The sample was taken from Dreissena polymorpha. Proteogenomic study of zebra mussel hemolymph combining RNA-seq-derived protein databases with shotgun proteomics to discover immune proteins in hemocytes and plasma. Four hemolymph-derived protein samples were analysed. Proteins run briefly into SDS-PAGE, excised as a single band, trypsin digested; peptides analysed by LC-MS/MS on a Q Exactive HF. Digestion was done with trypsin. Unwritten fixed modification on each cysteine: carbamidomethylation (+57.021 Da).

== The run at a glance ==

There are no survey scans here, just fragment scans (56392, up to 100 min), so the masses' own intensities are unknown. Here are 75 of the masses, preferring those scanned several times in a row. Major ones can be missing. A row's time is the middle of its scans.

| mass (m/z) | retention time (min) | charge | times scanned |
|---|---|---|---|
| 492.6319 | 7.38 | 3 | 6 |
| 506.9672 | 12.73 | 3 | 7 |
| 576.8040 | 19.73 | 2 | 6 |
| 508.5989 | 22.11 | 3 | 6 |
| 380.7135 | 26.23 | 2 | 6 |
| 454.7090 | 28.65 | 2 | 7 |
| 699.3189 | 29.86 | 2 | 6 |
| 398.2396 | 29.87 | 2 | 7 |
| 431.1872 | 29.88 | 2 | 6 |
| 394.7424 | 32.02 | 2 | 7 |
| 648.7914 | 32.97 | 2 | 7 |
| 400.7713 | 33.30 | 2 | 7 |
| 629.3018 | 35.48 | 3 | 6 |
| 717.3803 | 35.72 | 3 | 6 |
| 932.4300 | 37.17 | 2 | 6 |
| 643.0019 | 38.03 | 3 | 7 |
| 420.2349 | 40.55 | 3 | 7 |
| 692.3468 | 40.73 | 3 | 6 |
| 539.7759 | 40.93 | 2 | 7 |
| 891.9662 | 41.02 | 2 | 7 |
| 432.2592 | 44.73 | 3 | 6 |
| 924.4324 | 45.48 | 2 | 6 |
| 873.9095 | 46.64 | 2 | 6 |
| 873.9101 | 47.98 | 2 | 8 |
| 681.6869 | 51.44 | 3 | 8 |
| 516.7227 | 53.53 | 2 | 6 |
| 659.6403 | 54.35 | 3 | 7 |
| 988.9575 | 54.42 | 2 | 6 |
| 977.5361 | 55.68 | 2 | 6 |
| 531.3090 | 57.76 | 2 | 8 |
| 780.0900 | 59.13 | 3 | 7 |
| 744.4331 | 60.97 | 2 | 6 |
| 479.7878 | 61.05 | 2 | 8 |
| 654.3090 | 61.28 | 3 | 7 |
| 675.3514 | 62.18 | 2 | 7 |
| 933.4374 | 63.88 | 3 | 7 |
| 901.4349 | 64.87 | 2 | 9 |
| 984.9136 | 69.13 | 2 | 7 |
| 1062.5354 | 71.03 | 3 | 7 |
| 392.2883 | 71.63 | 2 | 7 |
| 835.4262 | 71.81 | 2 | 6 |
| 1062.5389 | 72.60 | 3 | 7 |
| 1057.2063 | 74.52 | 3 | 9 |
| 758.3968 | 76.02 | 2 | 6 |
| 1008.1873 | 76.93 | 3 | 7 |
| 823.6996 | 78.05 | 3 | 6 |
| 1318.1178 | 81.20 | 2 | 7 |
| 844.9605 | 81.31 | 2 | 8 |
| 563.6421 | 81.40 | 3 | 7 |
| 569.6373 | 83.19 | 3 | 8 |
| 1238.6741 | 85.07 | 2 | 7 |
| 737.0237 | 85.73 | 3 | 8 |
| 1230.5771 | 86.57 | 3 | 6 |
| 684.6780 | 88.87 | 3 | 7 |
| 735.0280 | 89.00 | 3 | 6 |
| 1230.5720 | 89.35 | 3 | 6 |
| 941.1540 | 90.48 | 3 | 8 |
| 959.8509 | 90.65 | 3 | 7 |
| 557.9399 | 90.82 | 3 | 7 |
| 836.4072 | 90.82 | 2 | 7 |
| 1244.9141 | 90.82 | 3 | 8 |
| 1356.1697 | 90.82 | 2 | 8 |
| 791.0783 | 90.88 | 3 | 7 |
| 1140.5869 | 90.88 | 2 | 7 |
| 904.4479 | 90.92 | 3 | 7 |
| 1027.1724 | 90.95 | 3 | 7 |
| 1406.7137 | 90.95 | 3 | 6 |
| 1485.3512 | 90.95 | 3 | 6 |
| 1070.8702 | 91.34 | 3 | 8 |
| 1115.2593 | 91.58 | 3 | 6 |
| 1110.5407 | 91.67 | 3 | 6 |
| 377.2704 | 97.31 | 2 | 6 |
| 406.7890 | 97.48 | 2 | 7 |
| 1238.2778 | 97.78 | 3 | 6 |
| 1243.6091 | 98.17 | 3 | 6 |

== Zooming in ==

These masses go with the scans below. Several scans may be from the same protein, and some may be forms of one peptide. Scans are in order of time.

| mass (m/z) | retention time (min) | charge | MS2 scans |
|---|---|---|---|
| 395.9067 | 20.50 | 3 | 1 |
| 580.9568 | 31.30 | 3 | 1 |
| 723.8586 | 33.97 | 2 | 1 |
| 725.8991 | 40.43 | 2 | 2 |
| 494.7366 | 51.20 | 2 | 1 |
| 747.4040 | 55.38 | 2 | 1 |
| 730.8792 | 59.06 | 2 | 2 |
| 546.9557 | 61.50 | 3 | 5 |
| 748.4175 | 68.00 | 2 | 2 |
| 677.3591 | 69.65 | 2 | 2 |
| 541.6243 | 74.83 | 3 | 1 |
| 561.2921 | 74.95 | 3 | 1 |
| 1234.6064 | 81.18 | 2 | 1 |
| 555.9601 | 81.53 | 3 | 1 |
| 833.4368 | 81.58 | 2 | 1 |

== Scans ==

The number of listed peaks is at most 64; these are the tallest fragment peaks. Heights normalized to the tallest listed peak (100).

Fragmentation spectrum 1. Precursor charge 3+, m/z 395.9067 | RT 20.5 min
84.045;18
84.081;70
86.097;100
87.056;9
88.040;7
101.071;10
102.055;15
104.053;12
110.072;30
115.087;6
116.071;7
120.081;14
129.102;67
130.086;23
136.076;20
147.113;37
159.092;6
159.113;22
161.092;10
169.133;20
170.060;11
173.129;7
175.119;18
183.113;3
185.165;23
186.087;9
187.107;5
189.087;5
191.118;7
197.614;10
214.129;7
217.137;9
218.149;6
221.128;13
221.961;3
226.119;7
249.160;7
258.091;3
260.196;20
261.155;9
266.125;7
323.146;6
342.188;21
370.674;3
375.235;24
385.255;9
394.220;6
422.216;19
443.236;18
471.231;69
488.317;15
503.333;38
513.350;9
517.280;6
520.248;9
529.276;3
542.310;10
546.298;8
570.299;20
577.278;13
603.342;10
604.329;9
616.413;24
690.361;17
Fragment annotation: [(147.113, "y1"), (503.333, "y4"), (616.413, "y5"), (214.129, "b2"), (342.188, "b3"), (471.231, "b4"), (570.299, "b5"), (129.102, "y1-H2O"), (130.086, "y1-NH3"), (443.236, "a4"), (84.045, "E-H2O immonium"), (84.081, "K-NH3 immonium"), (86.097, "L/I immonium"), (101.071, "Q immonium"), (102.055, "E immonium")]
Likeliest peptide: RGQEVISLRK
Chance of being right: 99%
Also possible: none
Source protein: Importin subunit alpha (DPMN_018212, A0A9D4NGR0)

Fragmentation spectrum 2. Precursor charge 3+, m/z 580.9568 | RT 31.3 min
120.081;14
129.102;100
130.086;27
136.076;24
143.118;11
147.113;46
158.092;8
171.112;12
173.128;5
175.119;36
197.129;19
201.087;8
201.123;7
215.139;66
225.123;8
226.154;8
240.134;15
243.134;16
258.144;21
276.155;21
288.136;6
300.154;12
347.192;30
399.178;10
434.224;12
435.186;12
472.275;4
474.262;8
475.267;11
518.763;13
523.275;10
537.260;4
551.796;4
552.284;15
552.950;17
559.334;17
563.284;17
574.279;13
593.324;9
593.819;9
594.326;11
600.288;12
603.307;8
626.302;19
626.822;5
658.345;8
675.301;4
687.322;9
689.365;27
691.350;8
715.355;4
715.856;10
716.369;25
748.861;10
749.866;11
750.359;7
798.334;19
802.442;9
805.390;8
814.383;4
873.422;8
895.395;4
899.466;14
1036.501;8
Fragment annotation: [(147.113, "y1"), (276.155, "y2"), (347.192, "y3"), (899.466, "y8"), (1036.501, "y9"), (518.763, "y9^2"), (600.288, "y10^2"), (749.866, "y13^2"), (814.383, "y14^2"), (243.134, "b2"), (300.154, "b3"), (129.102, "y1-H2O"), (130.086, "y1-NH3"), (258.144, "y2-H2O"), (805.390, "y14-H2O^2"), (225.123, "b2-H2O"), (687.322, "b6-H2O"), (215.139, "a2"), (136.076, "Y immonium")]
Likeliest peptide: LEGLEYHSNHTIAEK
Chance of being right: 99%
Also possible: none
Source protein: Importin subunit alpha (DPMN_018212, A0A9D4NGR0)

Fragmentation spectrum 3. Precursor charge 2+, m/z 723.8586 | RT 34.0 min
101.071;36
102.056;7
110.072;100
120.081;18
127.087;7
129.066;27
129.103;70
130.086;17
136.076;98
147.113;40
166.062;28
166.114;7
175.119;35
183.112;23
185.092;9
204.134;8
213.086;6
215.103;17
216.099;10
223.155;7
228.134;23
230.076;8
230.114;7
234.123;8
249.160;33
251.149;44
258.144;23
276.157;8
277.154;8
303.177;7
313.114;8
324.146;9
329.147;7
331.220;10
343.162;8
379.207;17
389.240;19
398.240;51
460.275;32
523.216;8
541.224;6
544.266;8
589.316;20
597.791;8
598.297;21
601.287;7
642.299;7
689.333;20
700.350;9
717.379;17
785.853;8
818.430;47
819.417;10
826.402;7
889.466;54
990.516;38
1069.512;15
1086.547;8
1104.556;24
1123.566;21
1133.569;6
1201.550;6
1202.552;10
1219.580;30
Fragment annotation: [(147.113, "y1"), (276.157, "y2"), (389.240, "y3"), (460.275, "y4"), (589.316, "y5"), (717.379, "y6"), (818.430, "y7"), (889.466, "y8"), (990.516, "y9"), (1104.556, "y10"), (1219.580, "y11"), (129.066, "b2"), (228.134, "b3"), (343.162, "b4"), (129.103, "y1-H2O"), (130.086, "y1-NH3"), (258.144, "y2-H2O"), (700.350, "y6-NH3"), (1086.547, "y10-H2O"), (544.266, "y10-NH3^2"), (1202.552, "y11-NH3"), (601.287, "y11-H2O^2"), (541.224, "b6-NH3"), (101.071, "a2"), (329.147, "internal VDN"), (102.056, "E immonium")]
Likeliest peptide: GAVDNTATQEALEK
Chance of being right: 99%
Also possible: none
Source protein: Programmed cell death protein 4 (DPMN_027313, A0A9D4LV15)

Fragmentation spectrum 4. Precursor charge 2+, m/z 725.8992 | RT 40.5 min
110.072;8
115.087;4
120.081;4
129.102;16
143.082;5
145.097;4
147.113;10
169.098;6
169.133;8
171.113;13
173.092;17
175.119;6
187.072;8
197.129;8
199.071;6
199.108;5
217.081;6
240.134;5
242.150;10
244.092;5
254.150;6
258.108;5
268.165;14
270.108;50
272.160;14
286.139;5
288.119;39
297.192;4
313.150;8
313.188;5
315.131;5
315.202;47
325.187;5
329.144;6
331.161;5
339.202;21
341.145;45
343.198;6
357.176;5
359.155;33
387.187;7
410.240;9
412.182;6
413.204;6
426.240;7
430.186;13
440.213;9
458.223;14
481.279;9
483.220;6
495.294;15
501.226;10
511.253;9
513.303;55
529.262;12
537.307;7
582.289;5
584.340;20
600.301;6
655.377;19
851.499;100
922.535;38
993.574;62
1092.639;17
Fragment annotation: [(147.113, "y1"), (315.202, "y3"), (513.303, "y5"), (584.340, "y6"), (655.377, "y7"), (851.499, "y9"), (922.535, "y10"), (993.574, "y11"), (1092.639, "y12"), (187.072, "b2"), (288.119, "b3"), (359.155, "b4"), (458.223, "b5"), (529.262, "b6"), (600.301, "b7"), (129.102, "y1-H2O"), (297.192, "y3-H2O"), (495.294, "y5-H2O"), (270.108, "b3-H2O"), (341.145, "b4-H2O"), (440.213, "b5-H2O"), (511.253, "b6-H2O"), (582.289, "b7-H2O"), (331.161, "a4"), (115.087, "internal AA-CO"), (143.082, "internal AA"), (145.097, "internal TA-CO"), (169.098, "internal AP"), (169.133, "internal PV-CO"), (171.113, "internal AV"), (173.092, "internal TA"), (197.129, "internal PV"), (199.071, "internal DT-H2O"), (199.108, "internal PT"), (217.081, "internal DT"), (240.134, "internal AAP"), (242.150, "internal AVA"), (254.150, "internal TAV-H2O"), (268.165, "internal APV"), (272.160, "internal TAV"), (313.188, "internal AVAA"), (339.202, "internal VAAP"), (343.198, "internal TAVA"), (387.187, "internal DTAV"), (537.307, "internal PVAAPT")]
Likeliest peptide: ADTAVAAPVAAPTPAK
Chance of being right: 99%
Also possible: none
Source protein: H15 domain-containing protein (DPMN_003384, A0A9D4RUR2)

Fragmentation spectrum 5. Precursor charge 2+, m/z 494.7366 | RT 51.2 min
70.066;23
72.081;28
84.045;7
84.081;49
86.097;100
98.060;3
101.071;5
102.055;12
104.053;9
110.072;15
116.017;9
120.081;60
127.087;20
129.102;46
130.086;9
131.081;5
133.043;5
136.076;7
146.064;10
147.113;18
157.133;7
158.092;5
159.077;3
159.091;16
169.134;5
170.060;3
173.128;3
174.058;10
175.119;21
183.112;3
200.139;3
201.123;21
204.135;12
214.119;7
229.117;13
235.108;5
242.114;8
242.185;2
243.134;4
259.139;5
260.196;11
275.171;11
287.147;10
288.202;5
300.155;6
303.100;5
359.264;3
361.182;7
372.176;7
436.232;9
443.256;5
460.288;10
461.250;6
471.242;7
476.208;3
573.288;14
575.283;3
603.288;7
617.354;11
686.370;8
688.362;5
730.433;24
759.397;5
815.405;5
Fragment annotation: [(175.119, "y1"), (436.232, "y3"), (573.288, "y4"), (287.147, "y4^2"), (686.370, "y5"), (815.405, "y6"), (174.058, "b1"), (303.100, "b2"), (158.092, "y1-NH3"), (146.064, "a1"), (84.045, "E-H2O immonium"), (86.097, "L/I immonium"), (102.055, "E immonium"), (104.053, "M immonium"), (110.072, "H immonium"), (120.081, "F immonium")]
Likeliest peptide: [+42.0106]-MELHNFR
Chance of being right: 99%
Also possible: none
Source protein: Protein farnesyltransferase subunit beta (DPMN_141669, A0A9D4JMT9)

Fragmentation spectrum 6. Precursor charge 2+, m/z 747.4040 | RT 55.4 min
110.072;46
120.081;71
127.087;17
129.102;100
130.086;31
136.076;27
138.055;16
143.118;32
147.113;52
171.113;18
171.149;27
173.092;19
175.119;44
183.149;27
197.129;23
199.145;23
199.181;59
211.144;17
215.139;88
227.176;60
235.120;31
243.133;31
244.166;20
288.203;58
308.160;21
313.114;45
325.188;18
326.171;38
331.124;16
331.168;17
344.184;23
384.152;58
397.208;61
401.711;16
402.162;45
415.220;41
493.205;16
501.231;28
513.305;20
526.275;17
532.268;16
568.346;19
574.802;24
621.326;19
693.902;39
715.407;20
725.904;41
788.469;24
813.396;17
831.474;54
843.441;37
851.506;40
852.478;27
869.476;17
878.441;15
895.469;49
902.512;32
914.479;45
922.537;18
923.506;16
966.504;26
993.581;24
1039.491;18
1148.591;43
Fragment annotation: [(147.113, "y1"), (513.305, "y5"), (851.506, "y9"), (922.537, "y10"), (993.581, "y11"), (331.124, "b3"), (402.162, "b4"), (501.231, "b5"), (129.102, "y1-H2O"), (130.086, "y1-NH3"), (313.114, "b3-H2O"), (384.152, "b4-H2O")]
Likeliest peptide: [+43.0058]-ADTAVAAPVAAPTPAK
Chance of being right: 40%
Also possible: none
Source protein: H15 domain-containing protein (DPMN_003384, A0A9D4RUR2), if the peptide is right

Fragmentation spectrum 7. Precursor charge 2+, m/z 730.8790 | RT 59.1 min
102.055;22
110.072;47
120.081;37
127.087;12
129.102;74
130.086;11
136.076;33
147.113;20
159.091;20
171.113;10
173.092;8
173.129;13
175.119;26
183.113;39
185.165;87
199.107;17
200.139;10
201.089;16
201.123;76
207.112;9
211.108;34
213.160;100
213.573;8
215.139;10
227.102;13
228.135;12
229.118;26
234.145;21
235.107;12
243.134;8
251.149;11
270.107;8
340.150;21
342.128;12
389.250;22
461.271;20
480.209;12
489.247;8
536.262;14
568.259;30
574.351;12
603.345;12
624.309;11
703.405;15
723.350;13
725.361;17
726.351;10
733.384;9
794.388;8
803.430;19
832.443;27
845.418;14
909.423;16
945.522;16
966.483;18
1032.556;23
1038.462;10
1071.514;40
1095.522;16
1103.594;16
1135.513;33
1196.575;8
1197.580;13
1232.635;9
Fragment annotation: [(147.113, "y1"), (234.145, "y2"), (461.271, "y4"), (574.351, "y5"), (832.443, "y7"), (945.522, "y8"), (1032.556, "y9"), (1103.594, "y10"), (1232.635, "y11"), (229.118, "b2"), (129.102, "y1-H2O"), (130.086, "y1-NH3"), (211.108, "b2-H2O"), (340.150, "b3-H2O"), (102.055, "a1"), (201.123, "a2")]
Likeliest peptide: EVEASLEEINISK
Chance of being right: 99%
Also possible: none
Source protein: Programmed cell death protein 4 (DPMN_027313, A0A9D4LV15)

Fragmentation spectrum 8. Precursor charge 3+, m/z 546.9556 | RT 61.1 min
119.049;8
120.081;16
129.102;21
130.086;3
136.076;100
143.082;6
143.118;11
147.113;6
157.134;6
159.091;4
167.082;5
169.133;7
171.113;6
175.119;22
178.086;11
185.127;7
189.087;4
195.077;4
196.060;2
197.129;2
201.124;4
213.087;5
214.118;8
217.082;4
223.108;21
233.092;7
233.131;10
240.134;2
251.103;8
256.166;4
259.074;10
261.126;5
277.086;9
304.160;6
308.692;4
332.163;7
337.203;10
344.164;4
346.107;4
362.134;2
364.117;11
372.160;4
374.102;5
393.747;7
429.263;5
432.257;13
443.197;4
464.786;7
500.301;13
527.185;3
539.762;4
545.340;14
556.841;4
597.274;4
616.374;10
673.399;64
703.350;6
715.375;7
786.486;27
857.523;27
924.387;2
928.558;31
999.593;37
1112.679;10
Fragment annotation: [(175.119, "y1"), (304.160, "y2"), (432.257, "y3"), (545.340, "y4"), (616.374, "y5"), (308.692, "y5^2"), (673.399, "y6"), (337.203, "y6^2"), (786.486, "y7"), (393.747, "y7^2"), (857.523, "y8"), (429.263, "y8^2"), (928.558, "y9"), (464.786, "y9^2"), (999.593, "y10"), (500.301, "y10^2"), (1112.679, "y11"), (556.841, "y11^2"), (251.103, "b2"), (527.185, "b4"), (233.092, "b2-H2O"), (362.134, "b3-H2O"), (223.108, "a2"), (143.082, "internal AA"), (143.118, "internal LG-CO"), (157.134, "internal IA-CO"), (171.113, "internal LG"), (185.127, "internal IA"), (189.087, "internal SE-CO"), (214.118, "internal AAA"), (217.082, "internal SE"), (233.131, "internal M[+15.9949]I-CO"), (256.166, "internal IAA"), (259.074, "internal EM[+15.9949]-H2O"), (261.126, "internal M[+15.9949]I"), (277.086, "internal EM[+15.9949]"), (332.163, "internal M[+15.9949]IA"), (346.107, "internal SEM[+15.9949]-H2O"), (364.117, "internal SEM[+15.9949]"), (136.076, "Y immonium")]
Likeliest peptide: YSEM[+15.9949]IAAALGALKER
Chance of being right: 99%
Also possible: none
Source protein: H15 domain-containing protein (DPMN_003384, A0A9D4RUR2)

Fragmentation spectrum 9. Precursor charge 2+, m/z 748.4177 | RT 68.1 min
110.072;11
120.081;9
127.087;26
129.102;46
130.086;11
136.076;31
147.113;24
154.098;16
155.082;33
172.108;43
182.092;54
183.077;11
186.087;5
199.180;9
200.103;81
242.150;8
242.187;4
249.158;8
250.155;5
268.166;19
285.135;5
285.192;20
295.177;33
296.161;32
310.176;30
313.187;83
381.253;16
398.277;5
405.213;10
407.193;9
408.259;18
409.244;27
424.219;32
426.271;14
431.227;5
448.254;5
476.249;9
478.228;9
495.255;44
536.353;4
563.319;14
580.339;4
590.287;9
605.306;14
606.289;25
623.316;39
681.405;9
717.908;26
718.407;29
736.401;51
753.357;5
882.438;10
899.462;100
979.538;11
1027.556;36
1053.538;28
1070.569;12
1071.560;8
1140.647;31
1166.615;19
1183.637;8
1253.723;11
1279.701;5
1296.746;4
Fragment annotation: [(147.113, "y1"), (310.176, "y2"), (424.219, "y3"), (495.255, "y4"), (623.316, "y5"), (736.401, "y6"), (899.462, "y7"), (1070.569, "y8"), (1183.637, "y9"), (200.103, "b2"), (313.187, "b3"), (426.271, "b4"), (129.102, "y1-H2O"), (130.086, "y1-NH3"), (407.193, "y3-NH3"), (478.228, "y4-NH3"), (606.289, "y5-NH3"), (882.438, "y7-NH3"), (1053.538, "y8-NH3"), (1166.615, "y9-NH3"), (1279.701, "y10-NH3"), (182.092, "b2-H2O"), (183.077, "b2-NH3"), (295.177, "b3-H2O"), (296.161, "b3-NH3"), (408.259, "b4-H2O"), (409.244, "b4-NH3"), (172.108, "a2"), (285.192, "a3"), (398.277, "a4"), (186.087, "internal AN"), (242.150, "internal IQ"), (405.213, "internal YIQ"), (448.254, "internal LK[+43.0058]Y"), (476.249, "internal YIQA"), (136.076, "Y immonium")]
Likeliest peptide: QAILK[+43.0058]YIQANYK
Chance of being right: 90%
Also possible: none
Source protein: H15 domain-containing protein (DPMN_003384, A0A9D4RUR2)

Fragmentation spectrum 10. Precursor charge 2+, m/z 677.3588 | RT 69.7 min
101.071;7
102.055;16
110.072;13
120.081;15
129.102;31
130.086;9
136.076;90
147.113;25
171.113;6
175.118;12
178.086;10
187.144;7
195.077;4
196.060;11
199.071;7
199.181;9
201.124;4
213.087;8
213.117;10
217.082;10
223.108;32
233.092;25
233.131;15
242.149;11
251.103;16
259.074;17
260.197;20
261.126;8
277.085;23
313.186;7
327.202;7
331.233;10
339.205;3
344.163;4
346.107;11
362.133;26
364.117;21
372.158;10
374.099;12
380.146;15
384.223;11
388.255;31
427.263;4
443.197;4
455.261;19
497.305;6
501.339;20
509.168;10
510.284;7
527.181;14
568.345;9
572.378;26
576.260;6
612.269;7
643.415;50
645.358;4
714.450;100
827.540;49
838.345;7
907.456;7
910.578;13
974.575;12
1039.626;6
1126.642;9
Against scan 8, this peptide measures about 285.14 Da lighter. The peaks in common include scan 8's b2 and b4. Moved by the same mass: that scan's y3 to 147.113 (y1 here), y4 to 260.197 (y2 here), y5 to 331.233 (y3 here), y6 to 388.255 (y4 here), y7 to 501.339 (y5 here).
Fragment annotation: [(147.113, "y1"), (260.197, "y2"), (331.233, "y3"), (388.255, "y4"), (501.339, "y5"), (572.378, "y6"), (643.415, "y7"), (714.450, "y8"), (827.540, "y9"), (974.575, "y10"), (251.103, "b2"), (380.146, "b3"), (527.181, "b4"), (129.102, "y1-H2O"), (130.086, "y1-NH3"), (910.578, "y10-CH4SO"), (1126.642, "y12-CH4SO"), (233.092, "b2-H2O"), (362.133, "b3-H2O"), (509.168, "b4-H2O"), (223.108, "a2"), (645.358, "precursor-CH4SO^2"), (171.113, "internal LG"), (199.071, "internal SE-H2O"), (217.082, "internal SE"), (233.131, "internal M[+15.9949]I-CO"), (242.149, "internal ALG"), (259.074, "internal EM[+15.9949]-H2O"), (261.126, "internal M[+15.9949]I"), (277.085, "internal EM[+15.9949]"), (313.186, "internal AALG"), (327.202, "internal IAAA"), (346.107, "internal SEM[+15.9949]-H2O"), (364.117, "internal SEM[+15.9949]"), (102.055, "E immonium"), (136.076, "Y immonium")]
Likeliest peptide: YSEM[+15.9949]IAAALGALK
Chance of being right: 99%
Also possible: none
Source protein: H15 domain-containing protein (DPMN_003384, A0A9D4RUR2)

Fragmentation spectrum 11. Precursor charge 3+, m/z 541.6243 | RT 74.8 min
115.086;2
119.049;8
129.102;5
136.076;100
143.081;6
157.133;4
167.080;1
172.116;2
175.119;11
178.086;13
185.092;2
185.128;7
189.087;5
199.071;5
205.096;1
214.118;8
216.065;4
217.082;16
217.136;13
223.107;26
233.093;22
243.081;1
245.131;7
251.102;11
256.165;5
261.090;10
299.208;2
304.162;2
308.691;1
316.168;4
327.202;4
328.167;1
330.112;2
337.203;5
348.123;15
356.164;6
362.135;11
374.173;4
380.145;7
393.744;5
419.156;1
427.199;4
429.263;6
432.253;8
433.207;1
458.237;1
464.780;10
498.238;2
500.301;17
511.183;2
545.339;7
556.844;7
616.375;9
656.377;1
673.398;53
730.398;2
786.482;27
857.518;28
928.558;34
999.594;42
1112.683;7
Compared with scan 8, this peptide measures about 15.99 Da lighter. Recurring here: that scan's y8, y8^2, y9, y9^2, y10, y10^2, y11 and y11^2. Moved by the same mass: that scan's b4 to 511.183.
Fragment annotation: [(175.119, "y1"), (304.162, "y2"), (432.253, "y3"), (545.339, "y4"), (616.375, "y5"), (308.691, "y5^2"), (673.398, "y6"), (337.203, "y6^2"), (786.482, "y7"), (393.744, "y7^2"), (857.518, "y8"), (429.263, "y8^2"), (928.558, "y9"), (464.780, "y9^2"), (999.594, "y10"), (500.301, "y10^2"), (1112.683, "y11"), (556.844, "y11^2"), (730.398, "y14^2"), (251.102, "b2"), (380.145, "b3"), (511.183, "b4"), (656.377, "y6-NH3"), (233.093, "b2-H2O"), (362.135, "b3-H2O"), (223.107, "a2"), (115.086, "internal AA-CO"), (143.081, "internal AA"), (157.133, "internal IA-CO"), (185.128, "internal IA"), (189.087, "internal SE-CO"), (199.071, "internal SE-H2O"), (214.118, "internal AAA"), (217.082, "internal SE"), (217.136, "internal MI-CO"), (243.081, "internal EM-H2O"), (245.131, "internal MI"), (256.165, "internal IAA"), (261.090, "internal EM"), (316.168, "internal MIA"), (327.202, "internal IAAA"), (330.112, "internal SEM-H2O"), (348.123, "internal SEM"), (356.164, "internal EMI-H2O"), (374.173, "internal EMI"), (136.076, "Y immonium")]
Likeliest peptide: YSEMIAAALGALKER
Chance of being right: 99%
Also possible: none
Source protein: H15 domain-containing protein (DPMN_003384, A0A9D4RUR2)

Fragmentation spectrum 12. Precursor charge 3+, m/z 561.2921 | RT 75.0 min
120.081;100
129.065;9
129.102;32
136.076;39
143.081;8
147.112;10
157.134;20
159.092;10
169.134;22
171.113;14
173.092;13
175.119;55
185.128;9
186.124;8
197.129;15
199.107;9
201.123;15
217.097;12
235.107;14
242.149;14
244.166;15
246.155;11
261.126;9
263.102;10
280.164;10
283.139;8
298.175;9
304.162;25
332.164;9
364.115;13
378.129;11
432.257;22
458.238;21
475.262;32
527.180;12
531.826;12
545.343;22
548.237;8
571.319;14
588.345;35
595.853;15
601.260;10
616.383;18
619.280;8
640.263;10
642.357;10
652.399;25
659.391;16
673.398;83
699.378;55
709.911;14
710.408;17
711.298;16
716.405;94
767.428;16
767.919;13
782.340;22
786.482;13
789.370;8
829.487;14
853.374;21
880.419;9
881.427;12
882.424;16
Against scan 8, this peptide measures about 43.01 Da heavier. Shared peaks include scan 8's b4, y1 and y2. Moved by the same mass: that scan's y3 to 475.262, y4 to 588.345, y6 to 716.405, y7 to 829.487.
Fragment annotation: [(175.119, "y1"), (304.162, "y2"), (475.262, "y3"), (588.345, "y4"), (716.405, "y6"), (829.487, "y7"), (527.180, "b4"), (640.263, "b5"), (711.298, "b6"), (782.340, "b7"), (853.374, "b8"), (458.238, "y3-NH3"), (571.319, "y4-NH3"), (642.357, "y5-NH3"), (699.378, "y6-NH3"), (242.149, "internal ALG"), (332.164, "internal M[+15.9949]IA"), (364.115, "internal SEM[+15.9949]"), (136.076, "Y immonium")]
Likeliest peptide: YSEM[+15.9949]IAAALGALK[+43.0058]ER
Chance of being right: 90%
Also possible: none
Source protein: H15 domain-containing protein (DPMN_003384, A0A9D4RUR2)

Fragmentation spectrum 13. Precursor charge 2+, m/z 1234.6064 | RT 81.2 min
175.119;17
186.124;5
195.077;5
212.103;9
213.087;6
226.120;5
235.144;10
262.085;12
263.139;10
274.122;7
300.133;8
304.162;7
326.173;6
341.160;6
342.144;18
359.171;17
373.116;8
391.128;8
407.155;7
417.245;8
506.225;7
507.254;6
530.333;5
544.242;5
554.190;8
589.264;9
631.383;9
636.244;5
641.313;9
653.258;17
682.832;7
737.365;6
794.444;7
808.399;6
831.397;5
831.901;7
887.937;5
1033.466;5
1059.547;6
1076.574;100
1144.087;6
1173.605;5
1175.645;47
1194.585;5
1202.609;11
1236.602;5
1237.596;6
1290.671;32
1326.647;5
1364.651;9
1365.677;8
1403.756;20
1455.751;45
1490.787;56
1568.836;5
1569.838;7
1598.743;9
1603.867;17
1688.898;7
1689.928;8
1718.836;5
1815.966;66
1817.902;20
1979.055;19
Fragment annotation: [(175.119, "y1"), (304.162, "y2"), (417.245, "y3"), (530.333, "y4"), (631.383, "y5"), (794.444, "y6"), (1076.574, "y9"), (1175.645, "y10"), (1290.671, "y11"), (1403.756, "y12"), (1490.787, "y13"), (1603.867, "y14"), (1815.966, "y16"), (263.139, "b2"), (506.225, "b4"), (653.258, "b5"), (1059.547, "y9-NH3"), (589.264, "b5-CH4SO"), (235.144, "a2"), (1202.609, "precursor-CH4SO^2"), (212.103, "internal PN"), (213.087, "internal PD"), (262.085, "internal NM[+15.9949]"), (326.173, "internal PDI"), (373.116, "internal ENM[+15.9949]-H2O"), (391.128, "internal ENM[+15.9949]"), (407.155, "internal YEN"), (554.190, "internal YENM[+15.9949]"), (641.313, "internal PDISLD")]
Likeliest peptide: VYENM[+15.9949]PDISLDVPNAYTLLER
Chance of being right: 99%
Also possible: none
Source protein: Programmed cell death protein 4 (DPMN_027313, A0A9D4LV15)

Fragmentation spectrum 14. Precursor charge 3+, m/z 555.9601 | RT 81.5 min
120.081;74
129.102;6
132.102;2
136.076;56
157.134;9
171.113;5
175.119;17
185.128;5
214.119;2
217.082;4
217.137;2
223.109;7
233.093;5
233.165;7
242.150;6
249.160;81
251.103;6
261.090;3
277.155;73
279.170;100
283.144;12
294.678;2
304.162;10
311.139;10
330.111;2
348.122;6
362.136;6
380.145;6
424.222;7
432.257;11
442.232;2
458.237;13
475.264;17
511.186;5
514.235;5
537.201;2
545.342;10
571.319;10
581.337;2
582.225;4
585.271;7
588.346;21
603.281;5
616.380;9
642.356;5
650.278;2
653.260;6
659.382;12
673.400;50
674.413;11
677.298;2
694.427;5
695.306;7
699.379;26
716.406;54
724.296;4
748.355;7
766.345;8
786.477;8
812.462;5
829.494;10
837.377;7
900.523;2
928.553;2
Relative to scan 12, this peptide measures about 16.00 Da lighter. Recurring here: that scan's y1, y2, y3, y4, y6 and y7. Shifted by that mass: scan 12's b4 to 511.186, b6 to 695.306, b7 to 766.345, b8 to 837.377.
Fragment annotation: [(175.119, "y1"), (304.162, "y2"), (475.264, "y3"), (588.346, "y4"), (294.678, "y4^2"), (659.382, "y5"), (716.406, "y6"), (829.494, "y7"), (900.523, "y8"), (251.103, "b2"), (380.145, "b3"), (511.186, "b4"), (695.306, "b6"), (766.345, "b7"), (837.377, "b8"), (458.237, "y3-NH3"), (571.319, "y4-NH3"), (642.356, "y5-NH3"), (699.379, "y6-NH3"), (812.462, "y7-NH3"), (233.093, "b2-H2O"), (362.136, "b3-H2O"), (677.298, "b6-H2O"), (223.109, "a2"), (214.119, "internal AAA"), (242.150, "internal ALG"), (330.111, "internal SEM-H2O"), (348.122, "internal SEM"), (136.076, "Y immonium")]
Likeliest peptide: YSEMIAAALGALK[+43.0058]ER
Chance of being right: 90%
Also possible: none
Source protein: H15 domain-containing protein (DPMN_003384, A0A9D4RUR2)

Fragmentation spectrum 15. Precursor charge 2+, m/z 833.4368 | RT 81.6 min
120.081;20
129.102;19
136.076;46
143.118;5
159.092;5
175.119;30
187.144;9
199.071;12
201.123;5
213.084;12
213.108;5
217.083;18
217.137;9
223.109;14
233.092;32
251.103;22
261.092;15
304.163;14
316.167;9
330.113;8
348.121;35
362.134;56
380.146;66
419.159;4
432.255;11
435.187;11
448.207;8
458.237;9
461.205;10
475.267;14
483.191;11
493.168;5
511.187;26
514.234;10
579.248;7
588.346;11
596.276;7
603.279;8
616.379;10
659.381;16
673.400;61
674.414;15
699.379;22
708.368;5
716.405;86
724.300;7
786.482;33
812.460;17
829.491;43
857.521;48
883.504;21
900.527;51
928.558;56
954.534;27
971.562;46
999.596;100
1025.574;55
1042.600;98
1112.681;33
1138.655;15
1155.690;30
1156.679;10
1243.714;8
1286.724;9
Same neutral mass as scan 14, in a different charge state and at about the same time. Recurring here: that scan's y1, y2, y3, y4, y5, y6, y7 and y8.
Fragment annotation: [(175.119, "y1"), (304.163, "y2"), (475.267, "y3"), (588.346, "y4"), (659.381, "y5"), (716.405, "y6"), (829.491, "y7"), (900.527, "y8"), (971.562, "y9"), (1042.600, "y10"), (1155.690, "y11"), (1286.724, "y12"), (251.103, "b2"), (380.146, "b3"), (511.187, "b4"), (458.237, "y3-NH3"), (699.379, "y6-NH3"), (812.460, "y7-NH3"), (883.504, "y8-NH3"), (954.534, "y9-NH3"), (1025.574, "y10-NH3"), (1138.655, "y11-NH3"), (233.092, "b2-H2O"), (362.134, "b3-H2O"), (223.109, "a2"), (483.191, "a4"), (199.071, "internal SE-H2O"), (217.083, "internal SE"), (261.092, "internal EM"), (316.167, "internal MIA"), (330.113, "internal SEM-H2O"), (348.121, "internal SEM"), (461.205, "internal SEMI"), (136.076, "Y immonium")]
Likeliest peptide: YSEMIAAALGALK[+43.0058]ER
Chance of being right: 90%
Also possible: none
Source protein: H15 domain-containing protein (DPMN_003384, A0A9D4RUR2)

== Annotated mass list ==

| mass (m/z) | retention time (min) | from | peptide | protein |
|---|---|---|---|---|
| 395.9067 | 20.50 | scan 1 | RGQEVISLRK | Importin subunit alpha (A0A9D4NGR0) |
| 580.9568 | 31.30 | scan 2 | LEGLEYHSNHTIAEK | Importin subunit alpha (A0A9D4NGR0) |
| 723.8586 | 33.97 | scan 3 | GAVDNTATQEALEK | Programmed cell death protein 4 (A0A9D4LV15) |
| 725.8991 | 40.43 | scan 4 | ADTAVAAPVAAPTPAK | H15 domain-containing protein (A0A9D4RUR2) |
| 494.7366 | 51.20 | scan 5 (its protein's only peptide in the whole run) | [+42.0106]-MELHNFR | Protein farnesyltransferase subunit beta (A0A9D4JMT9) (rests on one peptide) |
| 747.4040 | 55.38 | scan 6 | [+43.0058]-ADTAVAAPVAAPTPAK (only a guess) | H15 domain-containing protein (A0A9D4RUR2), if the peptide is right |
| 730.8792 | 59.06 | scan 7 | EVEASLEEINISK | Programmed cell death protein 4 (A0A9D4LV15) |
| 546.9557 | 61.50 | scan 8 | YSEM[+15.9949]IAAALGALKER | H15 domain-containing protein (A0A9D4RUR2) |
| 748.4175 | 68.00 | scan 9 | QAILK[+43.0058]YIQANYK | H15 domain-containing protein (A0A9D4RUR2) |
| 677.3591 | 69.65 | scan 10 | YSEM[+15.9949]IAAALGALK | H15 domain-containing protein (A0A9D4RUR2) |
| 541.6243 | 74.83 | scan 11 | YSEMIAAALGALKER | H15 domain-containing protein (A0A9D4RUR2) |
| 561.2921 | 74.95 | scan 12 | YSEM[+15.9949]IAAALGALK[+43.0058]ER | H15 domain-containing protein (A0A9D4RUR2) |
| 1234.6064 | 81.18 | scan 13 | VYENM[+15.9949]PDISLDVPNAYTLLER | Programmed cell death protein 4 (A0A9D4LV15) |
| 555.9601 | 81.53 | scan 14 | YSEMIAAALGALK[+43.0058]ER | H15 domain-containing protein (A0A9D4RUR2) |
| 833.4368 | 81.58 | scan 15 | YSEMIAAALGALK[+43.0058]ER | H15 domain-containing protein (A0A9D4RUR2) |

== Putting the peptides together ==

- Scans 1 and 2: 2 peptides of Importin subunit alpha (DPMN_018212, A0A9D4NGR0). These scans cover residues 22-31 and 448-462 of its 480 residues.
- Scans 3, 7 and 13: 3 peptides of Programmed cell death protein 4 (DPMN_027313, A0A9D4LV15). These scans cover residues 70-82, 171-184 and 295-315 of its 356 residues.
- Scans 4, 8, 9, 10, 11, 12, 14 and 15: 4 peptides of H15 domain-containing protein (DPMN_003384, A0A9D4RUR2). These scans cover residues 2-17, 33-47 and 53-64 of its 199 residues. Scan 6 may belong here too.